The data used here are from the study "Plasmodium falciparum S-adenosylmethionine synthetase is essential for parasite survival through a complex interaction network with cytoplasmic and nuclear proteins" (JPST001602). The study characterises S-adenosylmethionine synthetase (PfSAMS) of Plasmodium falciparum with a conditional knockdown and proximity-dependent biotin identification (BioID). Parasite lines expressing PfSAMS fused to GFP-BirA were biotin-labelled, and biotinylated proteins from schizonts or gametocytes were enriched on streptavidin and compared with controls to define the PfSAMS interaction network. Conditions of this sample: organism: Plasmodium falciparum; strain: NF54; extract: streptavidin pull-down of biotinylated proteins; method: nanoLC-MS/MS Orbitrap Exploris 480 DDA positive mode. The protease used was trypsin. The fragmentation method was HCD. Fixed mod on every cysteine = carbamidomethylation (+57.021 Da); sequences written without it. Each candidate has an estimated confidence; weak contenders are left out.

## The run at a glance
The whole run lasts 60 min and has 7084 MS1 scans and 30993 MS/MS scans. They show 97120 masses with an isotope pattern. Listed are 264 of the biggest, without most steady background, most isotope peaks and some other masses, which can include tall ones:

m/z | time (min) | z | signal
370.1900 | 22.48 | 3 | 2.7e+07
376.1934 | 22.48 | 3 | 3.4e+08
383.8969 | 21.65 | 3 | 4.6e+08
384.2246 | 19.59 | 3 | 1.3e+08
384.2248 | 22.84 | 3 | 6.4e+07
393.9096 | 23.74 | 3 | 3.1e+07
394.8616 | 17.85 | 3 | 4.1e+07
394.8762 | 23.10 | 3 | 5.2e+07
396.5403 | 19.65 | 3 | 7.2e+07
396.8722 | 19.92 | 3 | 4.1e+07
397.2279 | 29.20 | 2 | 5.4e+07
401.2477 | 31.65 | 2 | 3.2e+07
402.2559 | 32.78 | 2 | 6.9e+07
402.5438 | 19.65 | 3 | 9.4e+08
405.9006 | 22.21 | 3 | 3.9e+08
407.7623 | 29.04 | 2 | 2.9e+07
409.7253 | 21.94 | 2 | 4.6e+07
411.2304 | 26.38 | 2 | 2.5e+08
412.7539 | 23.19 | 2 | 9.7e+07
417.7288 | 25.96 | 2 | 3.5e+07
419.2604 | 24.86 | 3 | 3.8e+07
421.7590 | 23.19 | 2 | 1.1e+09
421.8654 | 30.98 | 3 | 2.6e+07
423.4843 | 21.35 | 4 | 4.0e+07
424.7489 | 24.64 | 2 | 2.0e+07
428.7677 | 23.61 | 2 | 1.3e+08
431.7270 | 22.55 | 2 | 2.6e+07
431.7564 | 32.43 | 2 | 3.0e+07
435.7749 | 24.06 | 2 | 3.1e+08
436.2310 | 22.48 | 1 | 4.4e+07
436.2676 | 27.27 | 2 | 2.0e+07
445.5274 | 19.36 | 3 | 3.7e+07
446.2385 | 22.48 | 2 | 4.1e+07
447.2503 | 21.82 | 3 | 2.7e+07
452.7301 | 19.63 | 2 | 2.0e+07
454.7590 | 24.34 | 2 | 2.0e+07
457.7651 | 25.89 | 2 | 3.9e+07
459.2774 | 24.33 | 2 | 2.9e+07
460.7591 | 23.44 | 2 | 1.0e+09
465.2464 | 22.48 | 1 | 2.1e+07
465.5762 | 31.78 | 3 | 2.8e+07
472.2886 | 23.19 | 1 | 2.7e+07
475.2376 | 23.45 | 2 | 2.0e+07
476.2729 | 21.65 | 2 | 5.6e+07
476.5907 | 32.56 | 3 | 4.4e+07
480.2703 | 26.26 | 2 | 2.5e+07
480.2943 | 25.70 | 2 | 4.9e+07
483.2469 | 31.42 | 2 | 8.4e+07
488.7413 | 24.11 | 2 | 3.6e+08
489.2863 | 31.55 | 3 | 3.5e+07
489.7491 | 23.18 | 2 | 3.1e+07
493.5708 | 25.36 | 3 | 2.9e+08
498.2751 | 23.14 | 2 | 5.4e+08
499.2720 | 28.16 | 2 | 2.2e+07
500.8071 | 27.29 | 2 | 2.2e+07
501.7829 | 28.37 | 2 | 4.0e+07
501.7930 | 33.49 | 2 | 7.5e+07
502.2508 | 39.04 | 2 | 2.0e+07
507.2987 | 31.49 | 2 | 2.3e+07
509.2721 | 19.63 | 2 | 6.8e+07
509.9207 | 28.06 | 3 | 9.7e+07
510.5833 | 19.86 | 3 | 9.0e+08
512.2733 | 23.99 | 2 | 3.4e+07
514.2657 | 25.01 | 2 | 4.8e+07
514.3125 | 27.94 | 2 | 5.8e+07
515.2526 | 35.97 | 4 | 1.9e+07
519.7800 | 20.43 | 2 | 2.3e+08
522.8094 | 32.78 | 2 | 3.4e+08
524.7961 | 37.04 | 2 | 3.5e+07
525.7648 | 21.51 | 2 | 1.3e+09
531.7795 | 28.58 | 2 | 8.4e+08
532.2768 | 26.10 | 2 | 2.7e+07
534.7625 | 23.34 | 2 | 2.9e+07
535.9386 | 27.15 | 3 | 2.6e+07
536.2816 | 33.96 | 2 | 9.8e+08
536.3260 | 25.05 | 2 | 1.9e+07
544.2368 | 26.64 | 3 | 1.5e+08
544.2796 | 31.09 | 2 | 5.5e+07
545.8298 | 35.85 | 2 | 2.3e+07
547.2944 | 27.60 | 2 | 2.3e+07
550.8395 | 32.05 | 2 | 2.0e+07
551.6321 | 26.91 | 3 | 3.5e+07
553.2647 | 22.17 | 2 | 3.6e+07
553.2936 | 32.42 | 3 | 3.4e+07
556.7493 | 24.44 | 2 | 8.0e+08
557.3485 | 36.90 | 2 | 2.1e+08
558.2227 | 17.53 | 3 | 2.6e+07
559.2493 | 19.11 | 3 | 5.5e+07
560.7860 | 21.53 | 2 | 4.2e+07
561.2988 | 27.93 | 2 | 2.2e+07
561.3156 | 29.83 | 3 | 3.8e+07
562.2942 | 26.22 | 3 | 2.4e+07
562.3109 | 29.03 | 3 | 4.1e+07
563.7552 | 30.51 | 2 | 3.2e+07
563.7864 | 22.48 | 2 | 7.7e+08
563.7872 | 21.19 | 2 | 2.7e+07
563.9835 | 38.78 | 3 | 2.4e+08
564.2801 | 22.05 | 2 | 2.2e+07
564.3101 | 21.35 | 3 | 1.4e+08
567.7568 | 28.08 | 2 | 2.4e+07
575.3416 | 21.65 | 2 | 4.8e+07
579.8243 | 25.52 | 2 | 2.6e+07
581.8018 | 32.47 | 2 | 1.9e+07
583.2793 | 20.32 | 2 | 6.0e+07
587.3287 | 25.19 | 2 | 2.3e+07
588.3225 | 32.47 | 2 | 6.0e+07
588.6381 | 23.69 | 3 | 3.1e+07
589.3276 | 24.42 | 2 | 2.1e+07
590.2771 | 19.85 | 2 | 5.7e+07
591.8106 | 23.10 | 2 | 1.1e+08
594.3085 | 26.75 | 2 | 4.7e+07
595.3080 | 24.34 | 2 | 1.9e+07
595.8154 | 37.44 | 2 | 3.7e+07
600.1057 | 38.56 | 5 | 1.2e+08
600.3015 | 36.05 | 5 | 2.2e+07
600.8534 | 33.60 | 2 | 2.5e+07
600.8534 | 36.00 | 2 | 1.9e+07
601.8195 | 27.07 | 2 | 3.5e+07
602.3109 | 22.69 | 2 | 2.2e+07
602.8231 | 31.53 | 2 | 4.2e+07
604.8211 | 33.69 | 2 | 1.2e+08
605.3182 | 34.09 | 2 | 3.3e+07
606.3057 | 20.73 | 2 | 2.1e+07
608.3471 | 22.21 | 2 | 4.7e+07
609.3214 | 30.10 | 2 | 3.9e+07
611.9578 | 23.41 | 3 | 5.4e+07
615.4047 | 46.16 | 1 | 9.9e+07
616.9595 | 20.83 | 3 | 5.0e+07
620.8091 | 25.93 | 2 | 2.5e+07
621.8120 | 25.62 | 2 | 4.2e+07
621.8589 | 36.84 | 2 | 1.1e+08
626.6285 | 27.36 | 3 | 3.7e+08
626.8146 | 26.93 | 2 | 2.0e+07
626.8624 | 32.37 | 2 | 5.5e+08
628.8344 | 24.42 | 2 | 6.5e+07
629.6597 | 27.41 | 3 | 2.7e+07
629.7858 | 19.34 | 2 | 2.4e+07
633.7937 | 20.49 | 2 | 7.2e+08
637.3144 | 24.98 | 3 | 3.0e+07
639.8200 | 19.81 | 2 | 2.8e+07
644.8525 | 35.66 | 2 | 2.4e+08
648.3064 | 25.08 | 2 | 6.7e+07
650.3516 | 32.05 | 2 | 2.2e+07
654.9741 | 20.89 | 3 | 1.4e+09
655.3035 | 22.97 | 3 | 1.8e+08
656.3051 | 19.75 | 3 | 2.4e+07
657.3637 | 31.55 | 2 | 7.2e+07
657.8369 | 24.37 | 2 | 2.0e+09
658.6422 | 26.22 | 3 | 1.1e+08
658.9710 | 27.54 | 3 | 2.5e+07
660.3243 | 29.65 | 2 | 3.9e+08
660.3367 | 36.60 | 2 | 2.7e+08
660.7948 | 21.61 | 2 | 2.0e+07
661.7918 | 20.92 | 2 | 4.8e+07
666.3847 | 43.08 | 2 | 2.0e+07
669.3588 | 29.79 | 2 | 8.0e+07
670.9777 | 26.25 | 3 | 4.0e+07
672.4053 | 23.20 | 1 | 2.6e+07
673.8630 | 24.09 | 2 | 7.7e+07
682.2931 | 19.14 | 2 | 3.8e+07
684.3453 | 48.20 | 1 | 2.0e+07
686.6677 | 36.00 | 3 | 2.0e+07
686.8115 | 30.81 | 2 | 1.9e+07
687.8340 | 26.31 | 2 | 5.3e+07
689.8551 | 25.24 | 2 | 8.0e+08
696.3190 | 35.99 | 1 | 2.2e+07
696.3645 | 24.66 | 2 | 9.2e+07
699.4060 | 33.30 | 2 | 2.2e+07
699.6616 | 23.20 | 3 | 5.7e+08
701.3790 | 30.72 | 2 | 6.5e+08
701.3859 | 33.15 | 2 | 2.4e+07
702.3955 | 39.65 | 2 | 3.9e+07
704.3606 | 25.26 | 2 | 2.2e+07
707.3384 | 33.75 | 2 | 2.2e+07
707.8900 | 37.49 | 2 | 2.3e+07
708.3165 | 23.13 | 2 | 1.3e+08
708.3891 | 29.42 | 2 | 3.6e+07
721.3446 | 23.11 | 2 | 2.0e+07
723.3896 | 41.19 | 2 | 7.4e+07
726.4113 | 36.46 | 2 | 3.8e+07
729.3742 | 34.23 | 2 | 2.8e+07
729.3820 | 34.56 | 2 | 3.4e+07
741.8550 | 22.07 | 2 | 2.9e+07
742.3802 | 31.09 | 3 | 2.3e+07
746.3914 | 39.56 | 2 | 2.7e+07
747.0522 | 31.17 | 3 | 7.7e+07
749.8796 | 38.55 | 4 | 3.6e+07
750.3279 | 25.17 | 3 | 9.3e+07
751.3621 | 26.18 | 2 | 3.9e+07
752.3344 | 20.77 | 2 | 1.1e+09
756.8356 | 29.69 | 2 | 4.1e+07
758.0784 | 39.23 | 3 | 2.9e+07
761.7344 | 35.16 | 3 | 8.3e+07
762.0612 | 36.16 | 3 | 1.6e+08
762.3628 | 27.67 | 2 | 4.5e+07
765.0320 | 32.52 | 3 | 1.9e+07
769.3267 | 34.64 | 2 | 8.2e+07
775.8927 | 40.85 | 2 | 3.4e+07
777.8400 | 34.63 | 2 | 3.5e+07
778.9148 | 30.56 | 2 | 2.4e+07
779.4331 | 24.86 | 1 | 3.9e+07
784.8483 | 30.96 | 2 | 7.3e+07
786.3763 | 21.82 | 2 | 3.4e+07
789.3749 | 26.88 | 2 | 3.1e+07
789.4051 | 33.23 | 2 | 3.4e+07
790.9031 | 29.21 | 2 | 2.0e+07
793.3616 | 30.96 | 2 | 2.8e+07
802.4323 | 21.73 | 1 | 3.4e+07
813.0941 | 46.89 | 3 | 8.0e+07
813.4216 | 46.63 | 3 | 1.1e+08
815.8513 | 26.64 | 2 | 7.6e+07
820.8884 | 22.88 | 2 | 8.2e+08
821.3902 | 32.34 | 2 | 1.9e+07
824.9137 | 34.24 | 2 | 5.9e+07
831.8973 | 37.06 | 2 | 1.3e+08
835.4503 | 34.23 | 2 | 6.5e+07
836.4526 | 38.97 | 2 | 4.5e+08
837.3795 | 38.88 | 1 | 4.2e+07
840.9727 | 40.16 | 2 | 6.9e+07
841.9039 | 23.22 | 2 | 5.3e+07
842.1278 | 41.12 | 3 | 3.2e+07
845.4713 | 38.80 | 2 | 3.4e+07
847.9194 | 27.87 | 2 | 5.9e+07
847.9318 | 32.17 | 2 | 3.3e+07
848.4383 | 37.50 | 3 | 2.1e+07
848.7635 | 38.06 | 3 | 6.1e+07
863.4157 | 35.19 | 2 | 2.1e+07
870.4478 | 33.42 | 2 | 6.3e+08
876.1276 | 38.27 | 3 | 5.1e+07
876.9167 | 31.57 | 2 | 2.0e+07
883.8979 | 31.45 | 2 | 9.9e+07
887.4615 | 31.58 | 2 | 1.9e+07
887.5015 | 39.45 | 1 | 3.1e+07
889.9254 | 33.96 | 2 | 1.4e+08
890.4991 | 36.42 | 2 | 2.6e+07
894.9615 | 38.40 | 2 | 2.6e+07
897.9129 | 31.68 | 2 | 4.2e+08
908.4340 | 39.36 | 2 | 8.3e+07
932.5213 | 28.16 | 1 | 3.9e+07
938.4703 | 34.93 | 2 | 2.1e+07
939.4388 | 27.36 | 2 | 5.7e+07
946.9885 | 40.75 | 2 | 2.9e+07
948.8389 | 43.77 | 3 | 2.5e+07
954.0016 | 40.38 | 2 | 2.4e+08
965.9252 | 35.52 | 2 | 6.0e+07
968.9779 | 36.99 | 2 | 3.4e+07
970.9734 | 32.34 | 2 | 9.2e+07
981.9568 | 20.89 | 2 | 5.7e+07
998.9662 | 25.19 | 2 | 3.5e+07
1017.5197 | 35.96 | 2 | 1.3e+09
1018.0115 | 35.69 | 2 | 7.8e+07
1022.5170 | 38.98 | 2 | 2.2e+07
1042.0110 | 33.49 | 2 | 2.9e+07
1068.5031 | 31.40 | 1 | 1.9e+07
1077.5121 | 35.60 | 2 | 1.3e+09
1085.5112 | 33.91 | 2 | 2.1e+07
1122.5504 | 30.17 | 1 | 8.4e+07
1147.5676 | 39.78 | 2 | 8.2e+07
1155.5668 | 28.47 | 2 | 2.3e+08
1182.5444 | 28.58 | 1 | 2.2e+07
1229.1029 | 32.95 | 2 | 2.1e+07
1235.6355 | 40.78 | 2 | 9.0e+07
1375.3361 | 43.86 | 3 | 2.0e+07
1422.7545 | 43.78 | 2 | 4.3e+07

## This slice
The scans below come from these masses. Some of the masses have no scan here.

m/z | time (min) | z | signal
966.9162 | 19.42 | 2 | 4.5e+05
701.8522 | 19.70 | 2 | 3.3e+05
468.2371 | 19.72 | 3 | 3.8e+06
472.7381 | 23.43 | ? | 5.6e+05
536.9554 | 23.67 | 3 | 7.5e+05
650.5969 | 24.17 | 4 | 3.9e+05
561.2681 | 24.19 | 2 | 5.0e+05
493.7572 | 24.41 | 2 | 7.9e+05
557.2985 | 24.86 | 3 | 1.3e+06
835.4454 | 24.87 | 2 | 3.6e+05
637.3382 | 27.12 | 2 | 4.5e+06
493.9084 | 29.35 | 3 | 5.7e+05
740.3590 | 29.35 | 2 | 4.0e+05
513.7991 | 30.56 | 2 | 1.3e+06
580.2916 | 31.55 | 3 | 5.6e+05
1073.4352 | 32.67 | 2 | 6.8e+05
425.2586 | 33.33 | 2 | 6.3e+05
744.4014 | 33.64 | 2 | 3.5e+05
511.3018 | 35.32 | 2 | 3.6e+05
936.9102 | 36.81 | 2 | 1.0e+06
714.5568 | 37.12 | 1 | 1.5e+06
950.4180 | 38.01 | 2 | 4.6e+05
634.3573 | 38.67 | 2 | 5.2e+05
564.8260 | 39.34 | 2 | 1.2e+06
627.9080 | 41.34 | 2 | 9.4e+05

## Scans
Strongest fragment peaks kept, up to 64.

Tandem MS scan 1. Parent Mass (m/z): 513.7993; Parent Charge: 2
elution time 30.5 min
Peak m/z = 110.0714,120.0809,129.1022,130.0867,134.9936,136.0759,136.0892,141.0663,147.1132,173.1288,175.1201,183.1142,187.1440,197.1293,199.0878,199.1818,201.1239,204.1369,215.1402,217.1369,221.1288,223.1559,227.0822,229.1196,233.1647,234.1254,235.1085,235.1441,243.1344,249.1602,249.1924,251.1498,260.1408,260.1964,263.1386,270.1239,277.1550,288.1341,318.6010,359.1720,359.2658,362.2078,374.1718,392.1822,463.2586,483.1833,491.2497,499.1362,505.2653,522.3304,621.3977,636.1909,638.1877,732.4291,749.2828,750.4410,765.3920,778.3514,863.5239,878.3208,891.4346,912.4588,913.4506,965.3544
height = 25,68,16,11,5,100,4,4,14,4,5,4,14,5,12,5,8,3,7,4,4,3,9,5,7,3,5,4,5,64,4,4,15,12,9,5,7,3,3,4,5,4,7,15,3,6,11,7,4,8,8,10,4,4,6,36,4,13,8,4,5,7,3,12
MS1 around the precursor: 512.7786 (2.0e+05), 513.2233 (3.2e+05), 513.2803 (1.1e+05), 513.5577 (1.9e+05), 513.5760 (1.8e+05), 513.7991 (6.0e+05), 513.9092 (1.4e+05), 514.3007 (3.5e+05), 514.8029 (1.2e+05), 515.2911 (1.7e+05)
Fragment ions:
147.1132 y1 +K
260.1964 y2 +I
359.2658 y3 +V
522.3304 y4 +Y
621.3977 y5 +V
750.4410 y6 +E
863.5239 y7 +I
277.1550 b2 +YI
505.2653 b4 +EV
129.1022 y1-18
130.0867 y1-17
732.4291 y6-18
249.1602 a2
201.1239 internal-EV-28
215.1402 internal-IE-28
229.1196 internal-EV
235.1441 internal-VY-28
243.1344 internal-IE
263.1386 internal-VY
362.2078 internal-VYV
374.1718 internal-EVY-18
392.1822 internal-EVY
491.2497 internal-EVYV
136.0759 immonium Y
Rank 1: YIEVYVIK (99%)

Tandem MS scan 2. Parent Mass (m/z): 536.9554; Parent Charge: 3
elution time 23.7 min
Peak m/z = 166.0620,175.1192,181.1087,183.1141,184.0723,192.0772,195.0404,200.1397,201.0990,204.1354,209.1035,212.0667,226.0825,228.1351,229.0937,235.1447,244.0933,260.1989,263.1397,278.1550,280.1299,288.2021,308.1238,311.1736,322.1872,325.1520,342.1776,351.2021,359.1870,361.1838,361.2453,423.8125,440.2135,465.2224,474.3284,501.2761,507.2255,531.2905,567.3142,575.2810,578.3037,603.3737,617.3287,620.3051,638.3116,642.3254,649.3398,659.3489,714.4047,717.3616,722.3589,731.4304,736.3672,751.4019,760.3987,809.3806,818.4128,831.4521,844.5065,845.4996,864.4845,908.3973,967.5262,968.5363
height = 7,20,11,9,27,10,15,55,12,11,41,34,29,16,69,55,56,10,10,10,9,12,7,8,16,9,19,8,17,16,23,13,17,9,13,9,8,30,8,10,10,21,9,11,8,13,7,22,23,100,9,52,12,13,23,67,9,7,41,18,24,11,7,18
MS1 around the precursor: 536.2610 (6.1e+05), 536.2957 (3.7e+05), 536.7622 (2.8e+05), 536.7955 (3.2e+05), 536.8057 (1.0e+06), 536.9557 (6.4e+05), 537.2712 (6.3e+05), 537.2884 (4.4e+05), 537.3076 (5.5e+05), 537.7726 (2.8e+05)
Fragment ions:
175.1192 y1 +R
288.2021 y2 +I
531.2905 y4 +NE
659.3489 y5 +Q
760.3987 y6 +T
229.0937 b2 +NN
465.2224 b4 +VH
578.3037 b5 +I
649.3398 b6 +A
736.3672 b7 +S
642.3254 y5-17
212.0667 b2-17
831.4521 b8-18
201.0990 a2
322.1872 internal-HIA
Rank 1: NNVHIASLTQNEIR (99%)

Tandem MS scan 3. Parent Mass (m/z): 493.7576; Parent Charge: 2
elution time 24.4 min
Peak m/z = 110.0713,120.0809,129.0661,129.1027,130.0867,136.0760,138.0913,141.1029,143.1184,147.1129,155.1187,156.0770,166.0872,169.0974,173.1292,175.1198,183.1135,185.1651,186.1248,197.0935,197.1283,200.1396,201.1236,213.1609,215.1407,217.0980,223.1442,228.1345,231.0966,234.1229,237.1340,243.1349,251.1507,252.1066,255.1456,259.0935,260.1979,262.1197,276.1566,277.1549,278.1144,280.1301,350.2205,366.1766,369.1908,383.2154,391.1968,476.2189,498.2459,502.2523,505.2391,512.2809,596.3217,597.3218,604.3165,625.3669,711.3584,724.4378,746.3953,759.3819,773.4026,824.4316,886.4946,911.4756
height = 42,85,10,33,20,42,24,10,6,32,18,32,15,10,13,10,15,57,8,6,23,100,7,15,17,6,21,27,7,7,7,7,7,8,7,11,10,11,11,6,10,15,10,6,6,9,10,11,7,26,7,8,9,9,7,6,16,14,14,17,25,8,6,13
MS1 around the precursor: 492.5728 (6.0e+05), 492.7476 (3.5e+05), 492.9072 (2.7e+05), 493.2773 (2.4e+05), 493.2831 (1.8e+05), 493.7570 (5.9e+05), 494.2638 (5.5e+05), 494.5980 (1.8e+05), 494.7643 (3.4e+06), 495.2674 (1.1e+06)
Fragment ions:
156.0770 y1 +H
255.1456 y2 +V
369.1908 y3 +N
596.3217 y5 +NI
759.3819 y6 +Y
228.1345 b2 +NI
391.1968 b3 +Y
505.2391 b4 +N
237.1340 y2-18
200.1396 a2
110.0713 immonium H
136.0760 immonium Y
Rank 1: NIYNINVH (75%)

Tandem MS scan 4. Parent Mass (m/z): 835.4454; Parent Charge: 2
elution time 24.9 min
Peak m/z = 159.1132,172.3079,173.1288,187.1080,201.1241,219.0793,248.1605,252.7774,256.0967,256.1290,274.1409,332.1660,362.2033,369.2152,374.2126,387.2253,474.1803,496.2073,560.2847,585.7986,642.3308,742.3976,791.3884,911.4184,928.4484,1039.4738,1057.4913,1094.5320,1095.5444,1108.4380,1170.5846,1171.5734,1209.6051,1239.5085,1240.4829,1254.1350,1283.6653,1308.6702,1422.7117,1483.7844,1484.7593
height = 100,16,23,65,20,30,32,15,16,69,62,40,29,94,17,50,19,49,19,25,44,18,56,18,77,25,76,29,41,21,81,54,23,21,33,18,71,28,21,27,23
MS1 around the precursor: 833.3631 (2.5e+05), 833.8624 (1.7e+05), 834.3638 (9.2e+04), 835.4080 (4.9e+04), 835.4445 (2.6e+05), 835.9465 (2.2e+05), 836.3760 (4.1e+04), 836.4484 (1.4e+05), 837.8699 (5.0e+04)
Fragment ions:
248.1605 y2 +TK
362.2033 y3 +N
791.3884 y7
928.4484 y8 +H
1057.4913 y9 +E
1170.5846 y10 +L
585.7986 y10(2+)
1283.6653 y11 +I
642.3308 y11(2+)
1483.7844 y13 +SI
742.3976 y13(2+)
187.1080 b2 +SV
274.1409 b3 +S
387.2253 b4 +I
1209.6051 b11
1308.6702 b12 +V
1422.7117 b13 +N
911.4184 y8-17
1039.4738 y9-18
256.1290 b3-18
369.2152 b4-18
159.1132 a2
173.1288 internal-SI-28
201.1241 internal-SI
Rank 1: SVSIILEHSENVNTK (99%)

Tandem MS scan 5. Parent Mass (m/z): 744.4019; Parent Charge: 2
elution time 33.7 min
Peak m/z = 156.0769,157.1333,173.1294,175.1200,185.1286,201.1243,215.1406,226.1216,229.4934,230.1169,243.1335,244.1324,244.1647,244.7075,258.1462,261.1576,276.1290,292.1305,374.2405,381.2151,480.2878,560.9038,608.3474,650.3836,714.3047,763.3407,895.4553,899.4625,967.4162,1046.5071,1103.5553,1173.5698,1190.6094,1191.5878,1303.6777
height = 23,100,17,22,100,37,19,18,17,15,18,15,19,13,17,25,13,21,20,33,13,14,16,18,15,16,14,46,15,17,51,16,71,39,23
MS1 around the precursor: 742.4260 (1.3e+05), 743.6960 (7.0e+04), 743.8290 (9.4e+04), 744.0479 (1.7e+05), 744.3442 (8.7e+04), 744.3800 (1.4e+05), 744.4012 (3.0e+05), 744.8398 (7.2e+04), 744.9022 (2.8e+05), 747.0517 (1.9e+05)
Fragment ions:
381.2151 y3 +AYK
480.2878 y4 +V
608.3474 y5 +Q
899.4625 y7 +YQ
1103.5553 y9 +GF
1303.6777 y11 +LS
185.1286 b2 +AL
1173.5698 y10-17
157.1333 a2
173.1294 internal-LS-28
201.1243 internal-LS
258.1462 internal-LSG
292.1305 internal-YQ
Rank 1: ALLSGFYQQVAYK (99%)

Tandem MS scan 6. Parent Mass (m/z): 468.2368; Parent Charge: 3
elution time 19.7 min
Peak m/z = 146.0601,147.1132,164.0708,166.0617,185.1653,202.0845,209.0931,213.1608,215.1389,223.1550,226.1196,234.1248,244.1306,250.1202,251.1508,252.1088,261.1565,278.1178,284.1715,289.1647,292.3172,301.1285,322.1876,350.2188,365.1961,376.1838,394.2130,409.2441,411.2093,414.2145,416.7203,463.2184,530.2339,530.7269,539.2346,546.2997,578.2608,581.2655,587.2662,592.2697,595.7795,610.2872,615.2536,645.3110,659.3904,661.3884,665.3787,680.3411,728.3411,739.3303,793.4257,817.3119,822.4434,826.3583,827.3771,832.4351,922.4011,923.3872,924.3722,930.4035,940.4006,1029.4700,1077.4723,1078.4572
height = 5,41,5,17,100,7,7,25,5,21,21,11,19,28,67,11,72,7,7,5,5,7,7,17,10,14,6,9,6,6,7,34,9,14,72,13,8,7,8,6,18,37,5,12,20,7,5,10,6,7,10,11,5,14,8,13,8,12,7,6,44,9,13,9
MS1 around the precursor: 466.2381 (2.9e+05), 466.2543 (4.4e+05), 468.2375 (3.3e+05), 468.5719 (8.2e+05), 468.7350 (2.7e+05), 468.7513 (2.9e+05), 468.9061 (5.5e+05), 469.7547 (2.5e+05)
Fragment ions:
147.1132 y1 +K
261.1565 y2 +N
376.1838 y3 +D
463.2184 y4 +S
610.2872 y5 +F
739.3303 y6 +E
826.3583 y7 +S
940.4006 y8 +N
1077.4723 y9 +H
539.2346 y9(2+)
595.7795 y10(2+) +L
645.3110 y11(2+) +V
213.1608 b2 +IV
793.4257 b7
244.1306 y2-17
592.2697 y5-18
922.4011 y8-18
923.3872 y8-17
530.2339 y9-18(2+)
530.7269 y9-17(2+)
587.2662 y10-17(2+)
185.1653 a2
202.0845 internal-NS
223.1550 internal-LH-28
251.1508 internal-LH
252.1088 internal-HN
350.2188 internal-VLH
365.1961 internal-LHN
Rank 1: IVLHNSEFSDNK (99%)

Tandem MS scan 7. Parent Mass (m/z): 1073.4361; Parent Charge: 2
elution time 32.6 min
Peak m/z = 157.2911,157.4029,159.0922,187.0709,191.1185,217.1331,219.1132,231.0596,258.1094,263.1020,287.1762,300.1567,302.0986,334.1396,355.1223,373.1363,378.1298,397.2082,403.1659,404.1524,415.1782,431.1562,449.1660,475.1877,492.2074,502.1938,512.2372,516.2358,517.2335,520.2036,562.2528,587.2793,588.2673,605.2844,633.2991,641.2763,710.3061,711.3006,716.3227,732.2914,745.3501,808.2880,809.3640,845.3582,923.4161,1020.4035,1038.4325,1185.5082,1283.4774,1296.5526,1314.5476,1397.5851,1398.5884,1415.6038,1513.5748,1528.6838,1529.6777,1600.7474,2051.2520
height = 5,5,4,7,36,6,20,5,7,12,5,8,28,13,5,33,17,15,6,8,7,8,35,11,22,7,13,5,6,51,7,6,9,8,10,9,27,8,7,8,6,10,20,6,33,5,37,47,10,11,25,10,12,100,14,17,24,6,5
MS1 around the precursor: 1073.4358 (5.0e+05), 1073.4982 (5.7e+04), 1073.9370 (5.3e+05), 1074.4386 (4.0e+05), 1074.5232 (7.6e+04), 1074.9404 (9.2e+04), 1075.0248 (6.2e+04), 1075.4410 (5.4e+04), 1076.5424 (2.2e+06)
Fragment ions:
397.2082 y3 +SYK
512.2372 y4 +D
641.2763 y5 +E
1283.4774 y10
1513.5748 y12 +TE
219.1132 b2 +AF
334.1396 b3 +D
449.1660 b4 +D
520.2036 b5 +A
710.3061 y6-98
809.3640 y7-98
923.4161 y8-98
1038.4325 y9-98
1185.5082 y10-98
1314.5476 y11-98
1415.6038 y12-98
1528.6838 y13-98
431.1562 b4-18
502.1938 b5-18
716.3227 b7-18
845.3582 b8-18
191.1185 a2
492.2074 a5
187.0709 internal-DA
231.0596 internal-DD
263.1020 internal-FD
300.1567 internal-DAI
302.0986 internal-DDA
378.1298 internal-FDD
1529.6777 y13-98 M+1
Rank 1: AFDDAITEFDNVS[Phospho]EDSYK (99%)

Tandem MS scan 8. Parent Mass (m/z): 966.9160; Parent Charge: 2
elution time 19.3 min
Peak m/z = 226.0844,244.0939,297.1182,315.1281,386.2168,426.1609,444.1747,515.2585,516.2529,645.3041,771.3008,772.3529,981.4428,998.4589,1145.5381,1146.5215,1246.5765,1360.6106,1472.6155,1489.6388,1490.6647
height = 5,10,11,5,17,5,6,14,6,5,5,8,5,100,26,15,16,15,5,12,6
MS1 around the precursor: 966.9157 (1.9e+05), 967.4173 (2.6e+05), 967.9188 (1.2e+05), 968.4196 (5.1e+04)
Fragment ions:
386.2168 y3 +PNR
515.2585 y4 +E
772.3529 y6 +QE
998.4589 y8 +PE
1145.5381 y9 +F
1246.5765 y10 +T
1360.6106 y11 +N
1489.6388 y12 +E
315.1281 b3 +EAN
444.1747 b4 +E
981.4428 y8-17
1472.6155 y12-17
297.1182 b3-18
426.1609 b4-18
226.0844 internal-NE-18
244.0939 internal-NE
Rank 1: EANEENTFPEQEEPNR (98%)

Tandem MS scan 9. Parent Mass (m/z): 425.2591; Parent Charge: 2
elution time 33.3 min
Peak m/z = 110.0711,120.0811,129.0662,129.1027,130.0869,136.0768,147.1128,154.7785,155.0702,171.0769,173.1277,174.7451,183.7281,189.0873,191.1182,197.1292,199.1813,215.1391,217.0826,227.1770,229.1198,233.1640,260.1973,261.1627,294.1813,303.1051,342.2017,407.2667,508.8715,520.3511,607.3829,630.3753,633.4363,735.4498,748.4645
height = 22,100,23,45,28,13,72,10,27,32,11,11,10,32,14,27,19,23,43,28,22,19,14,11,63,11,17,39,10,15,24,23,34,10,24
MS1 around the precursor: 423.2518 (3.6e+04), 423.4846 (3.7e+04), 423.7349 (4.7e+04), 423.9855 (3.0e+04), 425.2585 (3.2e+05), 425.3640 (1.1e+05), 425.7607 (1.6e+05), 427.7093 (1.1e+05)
Fragment ions:
147.1128 y1 +K
294.1813 y2 +F
407.2667 y3 +L
520.3511 y4 +I
633.4363 y5 +L
748.4645 y6 +D
217.0826 b2 +TD
129.1027 y1-18
130.0869 y1-17
189.0873 a2
199.1813 internal-LI-28
227.1770 internal-LI
229.1198 internal-DL
233.1640 internal-LF-28
261.1627 internal-LF
342.2017 internal-DLI
120.0811 immonium F
Rank 1: TDLILFK (99%)

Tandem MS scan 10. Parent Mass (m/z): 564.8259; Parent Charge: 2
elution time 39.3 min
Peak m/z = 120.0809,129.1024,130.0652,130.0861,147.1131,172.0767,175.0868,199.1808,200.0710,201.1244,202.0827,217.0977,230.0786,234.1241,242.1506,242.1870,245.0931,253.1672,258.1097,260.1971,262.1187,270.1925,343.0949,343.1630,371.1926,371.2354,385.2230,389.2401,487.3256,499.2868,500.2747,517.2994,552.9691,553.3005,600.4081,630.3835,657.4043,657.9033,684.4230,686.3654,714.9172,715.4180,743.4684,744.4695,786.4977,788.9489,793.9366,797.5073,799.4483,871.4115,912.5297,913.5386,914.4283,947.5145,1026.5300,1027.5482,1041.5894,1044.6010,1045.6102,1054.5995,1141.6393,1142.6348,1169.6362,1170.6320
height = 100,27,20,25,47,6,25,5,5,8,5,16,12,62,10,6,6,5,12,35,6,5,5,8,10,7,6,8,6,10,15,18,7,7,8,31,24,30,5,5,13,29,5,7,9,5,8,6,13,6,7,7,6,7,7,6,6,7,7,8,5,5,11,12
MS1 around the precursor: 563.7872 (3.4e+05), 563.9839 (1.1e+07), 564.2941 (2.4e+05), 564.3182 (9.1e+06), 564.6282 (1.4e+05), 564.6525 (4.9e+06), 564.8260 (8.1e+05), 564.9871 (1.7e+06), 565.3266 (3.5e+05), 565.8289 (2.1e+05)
Fragment ions:
147.1131 y1 +K
260.1971 y2 +I
487.3256 y4 +LN
600.4081 y5 +I
786.4977 y6 +W
230.0786 b2 +ND
343.1630 b3 +L
129.1024 y1-18
130.0861 y1-17
242.1870 y2-18
499.2868 y8-17(2+)
202.0827 a2
Rank 1: NDLWILNIK (99%)
Apparently also in the isolation window: NFDLRPGFIIQELK, 3+, precursor 563.98. Ions: b2 262.1187, y3 389.2401, y4 517.2994, y5 630.3835, y6 743.4684

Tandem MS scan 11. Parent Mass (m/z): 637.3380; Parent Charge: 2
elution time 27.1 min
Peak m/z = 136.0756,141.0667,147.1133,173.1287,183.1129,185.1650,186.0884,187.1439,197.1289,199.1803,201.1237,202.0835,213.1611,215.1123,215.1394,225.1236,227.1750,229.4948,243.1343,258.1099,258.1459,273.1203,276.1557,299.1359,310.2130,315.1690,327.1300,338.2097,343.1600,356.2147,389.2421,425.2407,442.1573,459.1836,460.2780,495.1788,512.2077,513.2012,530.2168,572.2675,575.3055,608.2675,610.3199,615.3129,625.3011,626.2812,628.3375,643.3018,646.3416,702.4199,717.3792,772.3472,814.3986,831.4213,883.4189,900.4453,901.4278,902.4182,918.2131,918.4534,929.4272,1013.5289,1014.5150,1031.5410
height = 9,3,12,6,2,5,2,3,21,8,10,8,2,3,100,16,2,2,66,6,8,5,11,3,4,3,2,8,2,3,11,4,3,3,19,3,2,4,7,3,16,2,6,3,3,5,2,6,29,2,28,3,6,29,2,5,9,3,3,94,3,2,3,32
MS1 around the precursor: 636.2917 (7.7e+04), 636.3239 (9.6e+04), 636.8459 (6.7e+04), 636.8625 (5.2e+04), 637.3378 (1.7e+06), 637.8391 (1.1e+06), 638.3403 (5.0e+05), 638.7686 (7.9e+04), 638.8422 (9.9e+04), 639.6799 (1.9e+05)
Fragment ions:
147.1133 y1 +K
276.1557 y2 +E
389.2421 y3 +L
460.2780 y4 +A
575.3055 y5 +D
646.3416 y6 +A
717.3792 y7 +A
831.4213 y8 +N
918.4534 y9 +S
1031.5410 y10 +I
243.1343 b2 +EL
356.2147 b3 +I
628.3375 b6 +SNA
814.3986 b8 +AD
258.1459 y2-18
900.4453 y9-18
901.4278 y9-17
1013.5289 y10-18
1014.5150 y10-17
225.1236 b2-18
338.2097 b3-18
425.2407 b4-18
610.3199 b6-18
215.1394 a2
173.1287 internal-IS-28
183.1129 internal-IS-18
186.0884 internal-NA
199.1803 internal-LI-28
201.1237 internal-IS
202.0835 internal-SN
227.1750 internal-LI
258.1099 internal-AAD
273.1203 internal-SNA
315.1690 internal-ISN
Rank 1: ELISNAADALEK (99%)

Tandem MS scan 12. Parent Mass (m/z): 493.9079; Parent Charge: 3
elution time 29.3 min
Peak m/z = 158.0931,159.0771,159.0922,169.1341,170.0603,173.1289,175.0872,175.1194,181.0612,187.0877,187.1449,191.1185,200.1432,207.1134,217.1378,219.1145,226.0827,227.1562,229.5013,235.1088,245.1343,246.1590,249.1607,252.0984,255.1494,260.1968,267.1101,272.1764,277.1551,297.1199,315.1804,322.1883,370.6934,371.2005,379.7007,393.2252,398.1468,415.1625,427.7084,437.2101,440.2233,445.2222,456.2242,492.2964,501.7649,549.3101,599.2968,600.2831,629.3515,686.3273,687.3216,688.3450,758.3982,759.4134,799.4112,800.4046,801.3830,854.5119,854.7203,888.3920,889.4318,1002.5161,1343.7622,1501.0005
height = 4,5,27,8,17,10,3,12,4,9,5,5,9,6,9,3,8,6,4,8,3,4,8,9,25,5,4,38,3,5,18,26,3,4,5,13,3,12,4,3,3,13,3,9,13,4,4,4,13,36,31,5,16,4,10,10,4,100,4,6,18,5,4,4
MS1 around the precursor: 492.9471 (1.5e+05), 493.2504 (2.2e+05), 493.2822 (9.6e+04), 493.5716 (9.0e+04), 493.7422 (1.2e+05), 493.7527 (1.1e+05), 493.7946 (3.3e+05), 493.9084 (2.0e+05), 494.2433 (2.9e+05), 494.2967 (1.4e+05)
Fragment ions:
175.1194 y1 +R
246.1590 y2 +A
393.2252 y3 +F
492.2964 y4 +V
629.3515 y5 +H
315.1804 y5(2+)
758.3982 y6 +E
379.7007 y6(2+)
889.4318 y7 +M
445.2222 y7(2+)
1002.5161 y8 +L
501.7649 y8(2+)
158.0931 y1-17
370.6934 y6-18(2+)
226.0827 b2-18
297.1199 b3-18
Rank 1: ENAYLMEHVFAR (99%)

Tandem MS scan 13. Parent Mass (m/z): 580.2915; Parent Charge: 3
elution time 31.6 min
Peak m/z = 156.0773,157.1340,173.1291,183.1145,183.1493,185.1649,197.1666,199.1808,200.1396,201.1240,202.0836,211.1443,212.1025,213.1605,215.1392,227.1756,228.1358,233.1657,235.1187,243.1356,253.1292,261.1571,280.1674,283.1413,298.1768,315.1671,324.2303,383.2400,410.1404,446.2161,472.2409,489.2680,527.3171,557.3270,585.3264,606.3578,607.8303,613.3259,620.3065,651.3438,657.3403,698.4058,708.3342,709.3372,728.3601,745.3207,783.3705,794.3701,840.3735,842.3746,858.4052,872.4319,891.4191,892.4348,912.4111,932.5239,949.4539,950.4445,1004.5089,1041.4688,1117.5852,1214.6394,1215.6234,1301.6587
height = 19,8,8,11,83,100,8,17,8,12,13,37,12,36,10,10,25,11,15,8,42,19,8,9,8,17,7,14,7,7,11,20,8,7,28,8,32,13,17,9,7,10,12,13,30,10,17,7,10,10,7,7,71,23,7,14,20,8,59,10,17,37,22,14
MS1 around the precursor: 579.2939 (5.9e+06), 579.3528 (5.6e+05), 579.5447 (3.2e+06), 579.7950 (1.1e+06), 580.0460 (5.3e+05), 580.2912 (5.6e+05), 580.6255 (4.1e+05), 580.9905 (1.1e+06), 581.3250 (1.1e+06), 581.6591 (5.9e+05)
Fragment ions:
261.1571 y2 +NK
489.2680 y4 +DI
620.3065 y5 +M
783.3705 y6 +Y
912.4111 y7 +E
1041.4688 y8 +E
472.2409 b4
585.3264 b5 +I
698.4058 b6 +I
557.3270 a5
Rank 1: KEDVIIEEYMDINK (90%)

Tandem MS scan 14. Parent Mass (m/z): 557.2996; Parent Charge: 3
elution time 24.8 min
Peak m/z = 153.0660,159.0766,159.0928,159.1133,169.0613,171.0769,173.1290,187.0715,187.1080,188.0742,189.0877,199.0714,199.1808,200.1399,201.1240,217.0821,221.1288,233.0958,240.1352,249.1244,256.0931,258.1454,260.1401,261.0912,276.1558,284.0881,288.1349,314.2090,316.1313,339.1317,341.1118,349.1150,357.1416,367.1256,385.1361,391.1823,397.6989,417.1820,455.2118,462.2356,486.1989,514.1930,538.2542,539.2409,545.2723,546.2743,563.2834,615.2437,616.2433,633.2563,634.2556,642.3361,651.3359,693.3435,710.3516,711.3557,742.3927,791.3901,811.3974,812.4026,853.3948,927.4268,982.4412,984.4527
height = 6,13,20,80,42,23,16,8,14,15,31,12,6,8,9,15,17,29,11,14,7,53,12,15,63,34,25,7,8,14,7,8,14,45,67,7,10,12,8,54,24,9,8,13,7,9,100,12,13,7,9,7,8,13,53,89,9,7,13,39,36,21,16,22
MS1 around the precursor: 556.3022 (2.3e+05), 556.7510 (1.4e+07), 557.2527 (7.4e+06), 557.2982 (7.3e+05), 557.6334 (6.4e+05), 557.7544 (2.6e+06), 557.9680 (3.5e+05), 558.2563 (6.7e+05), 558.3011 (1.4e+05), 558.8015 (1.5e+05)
Same neutral mass as scan 4, at another charge and at about the same time. Recurring here: that scan's b2, y7, y11(2+) and y13(2+).
Fragment ions:
791.3901 y7
642.3361 y11(2+)
742.3927 y13(2+) +SI
187.1080 b2 +SV
159.1133 a2
Rank 1: SVSIILEHSENVNTK (60%)
Apparently also in the isolation window: EGDTFTWEK, 2+, precursor 556.75. Ions: b2 187.0715, y2 276.1558, y3 462.2356, y4 563.2834, y5 710.3516, y6 811.3974

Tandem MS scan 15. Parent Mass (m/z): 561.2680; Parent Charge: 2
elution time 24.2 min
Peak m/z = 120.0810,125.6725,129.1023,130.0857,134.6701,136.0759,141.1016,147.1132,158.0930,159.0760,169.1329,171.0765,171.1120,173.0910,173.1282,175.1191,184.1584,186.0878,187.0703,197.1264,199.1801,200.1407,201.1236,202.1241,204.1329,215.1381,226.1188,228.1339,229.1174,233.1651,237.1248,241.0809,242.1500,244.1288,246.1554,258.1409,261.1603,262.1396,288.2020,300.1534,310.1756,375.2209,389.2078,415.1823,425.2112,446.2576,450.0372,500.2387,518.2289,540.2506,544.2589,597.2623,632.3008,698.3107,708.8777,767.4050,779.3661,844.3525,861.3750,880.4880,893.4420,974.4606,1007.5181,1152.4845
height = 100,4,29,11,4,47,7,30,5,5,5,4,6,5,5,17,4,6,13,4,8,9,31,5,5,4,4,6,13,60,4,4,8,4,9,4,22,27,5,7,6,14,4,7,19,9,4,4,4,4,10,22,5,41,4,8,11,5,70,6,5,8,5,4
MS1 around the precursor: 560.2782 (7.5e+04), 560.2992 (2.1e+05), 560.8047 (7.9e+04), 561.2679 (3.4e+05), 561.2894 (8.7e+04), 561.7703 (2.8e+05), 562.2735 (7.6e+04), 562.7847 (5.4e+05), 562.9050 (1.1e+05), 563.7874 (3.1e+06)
Fragment ions:
175.1191 y1 +R
425.2112 y3 +YS
597.2623 y5 +GD
698.3107 y6 +T
861.3750 y7 +Y
974.4606 y8 +L
261.1603 b2 +FL
158.0930 y1-17
844.3525 y7-17
233.1651 a2
159.0760 internal-TG
120.0810 immonium F
136.0759 immonium Y
Rank 1: FLYTGDYSR (99%)

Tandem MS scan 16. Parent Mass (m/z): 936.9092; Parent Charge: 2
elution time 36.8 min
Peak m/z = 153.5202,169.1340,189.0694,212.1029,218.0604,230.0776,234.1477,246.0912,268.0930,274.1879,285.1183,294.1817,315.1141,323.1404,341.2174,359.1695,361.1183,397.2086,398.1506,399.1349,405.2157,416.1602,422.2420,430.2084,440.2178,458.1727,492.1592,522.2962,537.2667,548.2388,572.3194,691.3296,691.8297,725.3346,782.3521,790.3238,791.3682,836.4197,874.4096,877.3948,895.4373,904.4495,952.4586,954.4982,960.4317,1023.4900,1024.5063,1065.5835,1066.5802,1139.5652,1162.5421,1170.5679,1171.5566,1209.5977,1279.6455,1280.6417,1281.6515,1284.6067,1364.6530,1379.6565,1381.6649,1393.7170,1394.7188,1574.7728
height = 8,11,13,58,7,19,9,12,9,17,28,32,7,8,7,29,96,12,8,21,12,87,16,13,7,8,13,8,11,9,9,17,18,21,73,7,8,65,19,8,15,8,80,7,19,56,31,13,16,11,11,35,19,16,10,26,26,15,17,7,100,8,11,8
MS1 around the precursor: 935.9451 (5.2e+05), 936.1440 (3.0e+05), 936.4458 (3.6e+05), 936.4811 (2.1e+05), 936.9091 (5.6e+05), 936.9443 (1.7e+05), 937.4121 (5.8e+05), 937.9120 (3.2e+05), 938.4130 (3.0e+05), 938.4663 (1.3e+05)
Fragment ions:
294.1817 y2 +FK
422.2420 y3 +Q
537.2667 y4 +D
725.3346 y6 +GM
782.3521 y7 +G
895.4373 y8 +L
952.4586 y9 +G
1023.4900 y10 +A
1170.5679 y11 +F
1284.6067 y12 +N
1381.6649 y13 +P
691.3296 y13(2+)
189.0694 b2 +MG
246.0912 b3 +G
361.1183 b4 +D
492.1592 b5 +M
405.2157 y3-17
212.1029 internal-PN
230.0776 internal-GGD
359.1695 internal-PNF
430.2084 internal-PNFA
458.1727 internal-DMPN
691.8297 y13(2+) M+1
Rank 1: MGGDMPNFAGLGGMDQFK (99%)

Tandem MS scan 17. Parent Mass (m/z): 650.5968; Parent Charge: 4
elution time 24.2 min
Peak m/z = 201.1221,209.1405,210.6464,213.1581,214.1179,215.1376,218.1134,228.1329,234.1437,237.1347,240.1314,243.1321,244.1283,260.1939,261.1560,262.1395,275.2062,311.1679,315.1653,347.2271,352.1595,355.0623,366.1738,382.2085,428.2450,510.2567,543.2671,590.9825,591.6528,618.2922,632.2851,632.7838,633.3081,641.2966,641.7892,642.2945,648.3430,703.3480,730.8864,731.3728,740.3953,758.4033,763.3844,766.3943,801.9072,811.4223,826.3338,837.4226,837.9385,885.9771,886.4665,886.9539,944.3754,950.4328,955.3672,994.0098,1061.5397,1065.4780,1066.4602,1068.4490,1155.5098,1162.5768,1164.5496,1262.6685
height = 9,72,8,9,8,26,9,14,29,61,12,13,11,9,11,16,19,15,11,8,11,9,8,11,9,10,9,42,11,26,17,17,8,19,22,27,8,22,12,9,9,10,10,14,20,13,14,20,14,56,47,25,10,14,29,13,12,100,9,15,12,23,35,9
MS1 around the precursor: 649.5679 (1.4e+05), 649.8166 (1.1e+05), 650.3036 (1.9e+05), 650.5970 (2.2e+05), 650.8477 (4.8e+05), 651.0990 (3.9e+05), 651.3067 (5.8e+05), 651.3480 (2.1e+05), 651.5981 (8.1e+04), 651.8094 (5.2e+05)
Fragment ions:
275.2062 y2 +KK
703.3480 y6
1061.5397 y9 +TEK
1162.5768 y10 +T
730.8864 y13(2+) +AQV
766.3943 y14(2+) +A
801.9072 y15(2+) +A
837.4226 y16(2+) +A
885.9771 y17(2+) +P
590.9825 y17(3+)
201.1221 b2 +LS
315.1653 b3 +N
428.2450 b4 +L
758.4033 b8
740.3953 b8-18
811.4223 b9-18
214.1179 internal-AAA
240.1314 internal-APA
244.1283 internal-SVG
311.1679 internal-APAA
382.2085 internal-PAAAA
Rank 1: LSNLSVGSAPAAAAQVTTEKPSEDKK (90%)

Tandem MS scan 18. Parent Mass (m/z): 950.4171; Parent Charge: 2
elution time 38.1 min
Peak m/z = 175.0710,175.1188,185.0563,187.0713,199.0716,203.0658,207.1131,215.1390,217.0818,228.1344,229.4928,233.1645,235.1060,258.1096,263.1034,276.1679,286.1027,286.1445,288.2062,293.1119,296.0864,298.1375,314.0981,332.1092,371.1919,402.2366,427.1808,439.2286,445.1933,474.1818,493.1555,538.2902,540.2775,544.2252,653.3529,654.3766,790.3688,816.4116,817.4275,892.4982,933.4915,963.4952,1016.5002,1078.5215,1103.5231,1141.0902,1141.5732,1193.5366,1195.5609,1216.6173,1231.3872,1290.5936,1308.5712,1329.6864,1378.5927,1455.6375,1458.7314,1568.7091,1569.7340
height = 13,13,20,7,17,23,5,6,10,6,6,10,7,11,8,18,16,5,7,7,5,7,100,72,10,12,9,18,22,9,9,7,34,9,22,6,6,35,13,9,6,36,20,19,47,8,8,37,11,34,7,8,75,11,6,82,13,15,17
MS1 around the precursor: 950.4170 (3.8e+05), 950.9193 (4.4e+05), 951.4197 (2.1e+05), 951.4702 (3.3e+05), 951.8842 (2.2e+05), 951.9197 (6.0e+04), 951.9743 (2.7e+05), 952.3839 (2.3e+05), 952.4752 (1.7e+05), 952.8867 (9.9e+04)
Fragment ions:
175.1188 y1 +R
276.1679 y2 +T
439.2286 y3 +Y
540.2775 y4 +T
653.3529 y5 +L
816.4116 y6 +Y
963.4952 y7 +F
1078.5215 y8 +D
1193.5366 y9 +D
1308.5712 y10 +D
1455.6375 y11 +F
1568.7091 y12 +L
203.0658 b2 +DS
332.1092 b3 +E
445.1933 b4 +L
185.0563 b2-18
314.0981 b3-18
427.1808 b4-18
175.0710 a2
199.0716 internal-SE-18
215.1390 internal-LT
217.0818 internal-SE
235.1060 internal-FD-28
263.1034 internal-FD
493.1555 internal-FDDD
Rank 1: DSELFDDDFYLTYTR (99%)

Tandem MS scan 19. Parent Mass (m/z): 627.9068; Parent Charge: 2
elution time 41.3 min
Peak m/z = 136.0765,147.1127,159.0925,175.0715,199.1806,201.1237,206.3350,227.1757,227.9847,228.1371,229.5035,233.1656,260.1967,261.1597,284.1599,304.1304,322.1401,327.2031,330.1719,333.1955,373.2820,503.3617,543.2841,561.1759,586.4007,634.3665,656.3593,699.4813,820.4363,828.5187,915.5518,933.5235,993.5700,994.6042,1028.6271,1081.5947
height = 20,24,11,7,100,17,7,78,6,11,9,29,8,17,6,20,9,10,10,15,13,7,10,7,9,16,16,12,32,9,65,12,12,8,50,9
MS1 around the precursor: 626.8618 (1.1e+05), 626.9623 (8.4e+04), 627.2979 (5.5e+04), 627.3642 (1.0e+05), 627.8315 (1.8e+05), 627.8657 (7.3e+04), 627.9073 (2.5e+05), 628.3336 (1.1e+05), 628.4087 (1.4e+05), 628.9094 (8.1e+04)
Fragment ions:
147.1127 y1 +K
260.1967 y2 +L
373.2820 y3 +I
699.4813 y6 +LNV
828.5187 y7 +E
915.5518 y8 +S
1028.6271 y9 +I
227.1757 b2 +IL
199.1806 a2
201.1237 internal-IS
327.2031 internal-LNV
Rank 1: ILISELNVILK (99%)

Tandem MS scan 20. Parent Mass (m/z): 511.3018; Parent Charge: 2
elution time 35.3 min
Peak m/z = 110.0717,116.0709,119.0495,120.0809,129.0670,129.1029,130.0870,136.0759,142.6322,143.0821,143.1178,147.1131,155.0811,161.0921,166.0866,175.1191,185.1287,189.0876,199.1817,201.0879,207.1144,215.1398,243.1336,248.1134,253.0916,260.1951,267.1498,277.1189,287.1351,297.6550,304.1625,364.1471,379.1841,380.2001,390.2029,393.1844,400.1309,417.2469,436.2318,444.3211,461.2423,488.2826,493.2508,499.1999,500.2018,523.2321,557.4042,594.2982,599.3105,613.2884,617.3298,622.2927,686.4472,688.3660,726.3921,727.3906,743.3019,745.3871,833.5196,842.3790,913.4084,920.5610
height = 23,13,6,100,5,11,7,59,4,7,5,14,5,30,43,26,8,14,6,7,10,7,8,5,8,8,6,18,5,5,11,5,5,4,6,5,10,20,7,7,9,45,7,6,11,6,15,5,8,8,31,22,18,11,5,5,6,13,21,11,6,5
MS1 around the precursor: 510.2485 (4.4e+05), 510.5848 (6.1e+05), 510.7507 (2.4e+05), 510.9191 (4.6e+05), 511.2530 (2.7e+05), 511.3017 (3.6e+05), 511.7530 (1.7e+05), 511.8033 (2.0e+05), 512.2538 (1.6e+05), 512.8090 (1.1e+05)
Fragment ions:
147.1131 y1 +K
260.1951 y2 +L
444.3211 y4 +AL
557.4042 y5 +I
686.4472 y6 +E
833.5196 y7 +F
920.5610 y8 +S
189.0876 b2 +TS
129.1029 y1-18
130.0870 y1-17
161.0921 a2
390.2029 internal-FEI
461.2423 internal-FEIA
120.0809 immonium F
Rank 1: TSFEIALLK (99%)

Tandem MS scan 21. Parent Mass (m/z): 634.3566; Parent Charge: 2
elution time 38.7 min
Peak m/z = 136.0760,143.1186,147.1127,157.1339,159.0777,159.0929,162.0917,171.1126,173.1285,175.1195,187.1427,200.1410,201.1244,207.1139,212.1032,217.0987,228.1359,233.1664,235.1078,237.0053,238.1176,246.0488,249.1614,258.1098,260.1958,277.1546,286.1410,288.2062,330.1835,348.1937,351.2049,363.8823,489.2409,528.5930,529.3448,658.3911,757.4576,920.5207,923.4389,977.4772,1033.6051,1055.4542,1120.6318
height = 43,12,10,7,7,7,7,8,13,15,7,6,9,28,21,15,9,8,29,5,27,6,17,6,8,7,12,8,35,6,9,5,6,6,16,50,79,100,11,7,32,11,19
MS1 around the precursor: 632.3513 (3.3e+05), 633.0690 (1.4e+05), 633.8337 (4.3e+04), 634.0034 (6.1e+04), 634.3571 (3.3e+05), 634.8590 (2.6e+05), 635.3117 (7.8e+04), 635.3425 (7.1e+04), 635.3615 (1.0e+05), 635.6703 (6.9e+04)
Fragment ions:
175.1195 y1 +R
288.2062 y2 +I
529.3448 y4 +QL
658.3911 y5 +E
757.4576 y6 +V
920.5207 y7 +Y
1033.6051 y8 +L
1120.6318 y9 +S
235.1078 b2 +FS
348.1937 b3 +L
217.0987 b2-18
330.1835 b3-18
207.1139 a2
173.1285 internal-SL-28
201.1244 internal-SL
249.1614 internal-LY-28
258.1098 internal-EQ
277.1546 internal-LY
136.0760 immonium Y
Rank 1: FSLYVEQLIR (99%)

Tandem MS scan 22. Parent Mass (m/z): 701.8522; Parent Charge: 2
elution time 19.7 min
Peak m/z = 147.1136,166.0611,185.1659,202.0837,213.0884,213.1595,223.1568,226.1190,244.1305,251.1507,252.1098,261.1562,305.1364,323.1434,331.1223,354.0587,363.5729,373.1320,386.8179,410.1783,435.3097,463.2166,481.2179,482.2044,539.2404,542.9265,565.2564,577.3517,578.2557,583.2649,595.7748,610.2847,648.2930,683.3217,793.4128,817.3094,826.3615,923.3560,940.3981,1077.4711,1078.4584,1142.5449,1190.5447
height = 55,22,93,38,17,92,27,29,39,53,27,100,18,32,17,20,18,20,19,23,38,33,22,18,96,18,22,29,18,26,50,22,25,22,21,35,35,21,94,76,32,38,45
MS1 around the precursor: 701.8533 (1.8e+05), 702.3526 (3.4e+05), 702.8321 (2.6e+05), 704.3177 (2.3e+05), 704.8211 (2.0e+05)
Same neutral mass as scan 6, at another charge and at about the same time. Recurring here: scan 6's y2, y4, y5, y7, y8, y9, y9(2+) and y10(2+).
Fragment ions:
147.1136 y1 +K
261.1562 y2 +N
463.2166 y4 +SD
610.2847 y5 +F
826.3615 y7 +SE
940.3981 y8 +N
1077.4711 y9 +H
539.2404 y9(2+)
1190.5447 y10 +L
595.7748 y10(2+)
213.1595 b2 +IV
577.3517 b5 +LHN
793.4128 b7 +SE
1142.5449 b10 +FSD
244.1305 y2-17
185.1659 a2
202.0837 internal-NS
223.1568 internal-LH-28
251.1507 internal-LH
252.1098 internal-HN
Rank 1: IVLHNSEFSDNK (99%)

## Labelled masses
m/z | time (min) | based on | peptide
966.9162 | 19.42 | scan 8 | EANEENTFPEQEEPNR
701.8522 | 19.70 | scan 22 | IVLHNSEFSDNK
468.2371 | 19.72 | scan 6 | IVLHNSEFSDNK
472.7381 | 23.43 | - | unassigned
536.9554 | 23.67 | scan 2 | NNVHIASLTQNEIR
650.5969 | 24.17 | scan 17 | LSNLSVGSAPAAAAQVTTEKPSEDKK
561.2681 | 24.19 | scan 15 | FLYTGDYSR
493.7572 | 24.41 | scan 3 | NIYNINVH (uncertain)
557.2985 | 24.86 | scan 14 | SVSIILEHSENVNTK (uncertain)
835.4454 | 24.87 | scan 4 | SVSIILEHSENVNTK
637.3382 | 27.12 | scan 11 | ELISNAADALEK
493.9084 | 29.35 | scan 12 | ENAYLMEHVFAR
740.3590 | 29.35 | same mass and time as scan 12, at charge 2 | ENAYLMEHVFAR
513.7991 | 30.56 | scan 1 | YIEVYVIK
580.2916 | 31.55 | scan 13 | KEDVIIEEYMDINK
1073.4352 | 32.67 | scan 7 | AFDDAITEFDNVS[Phospho]EDSYK
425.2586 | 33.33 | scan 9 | TDLILFK
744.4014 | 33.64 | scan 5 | ALLSGFYQQVAYK
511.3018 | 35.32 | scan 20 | TSFEIALLK
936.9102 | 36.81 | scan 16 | MGGDMPNFAGLGGMDQFK
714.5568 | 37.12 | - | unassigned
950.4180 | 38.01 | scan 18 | DSELFDDDFYLTYTR
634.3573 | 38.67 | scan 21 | FSLYVEQLIR
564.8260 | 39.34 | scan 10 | NDLWILNIK
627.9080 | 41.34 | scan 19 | ILISELNVILK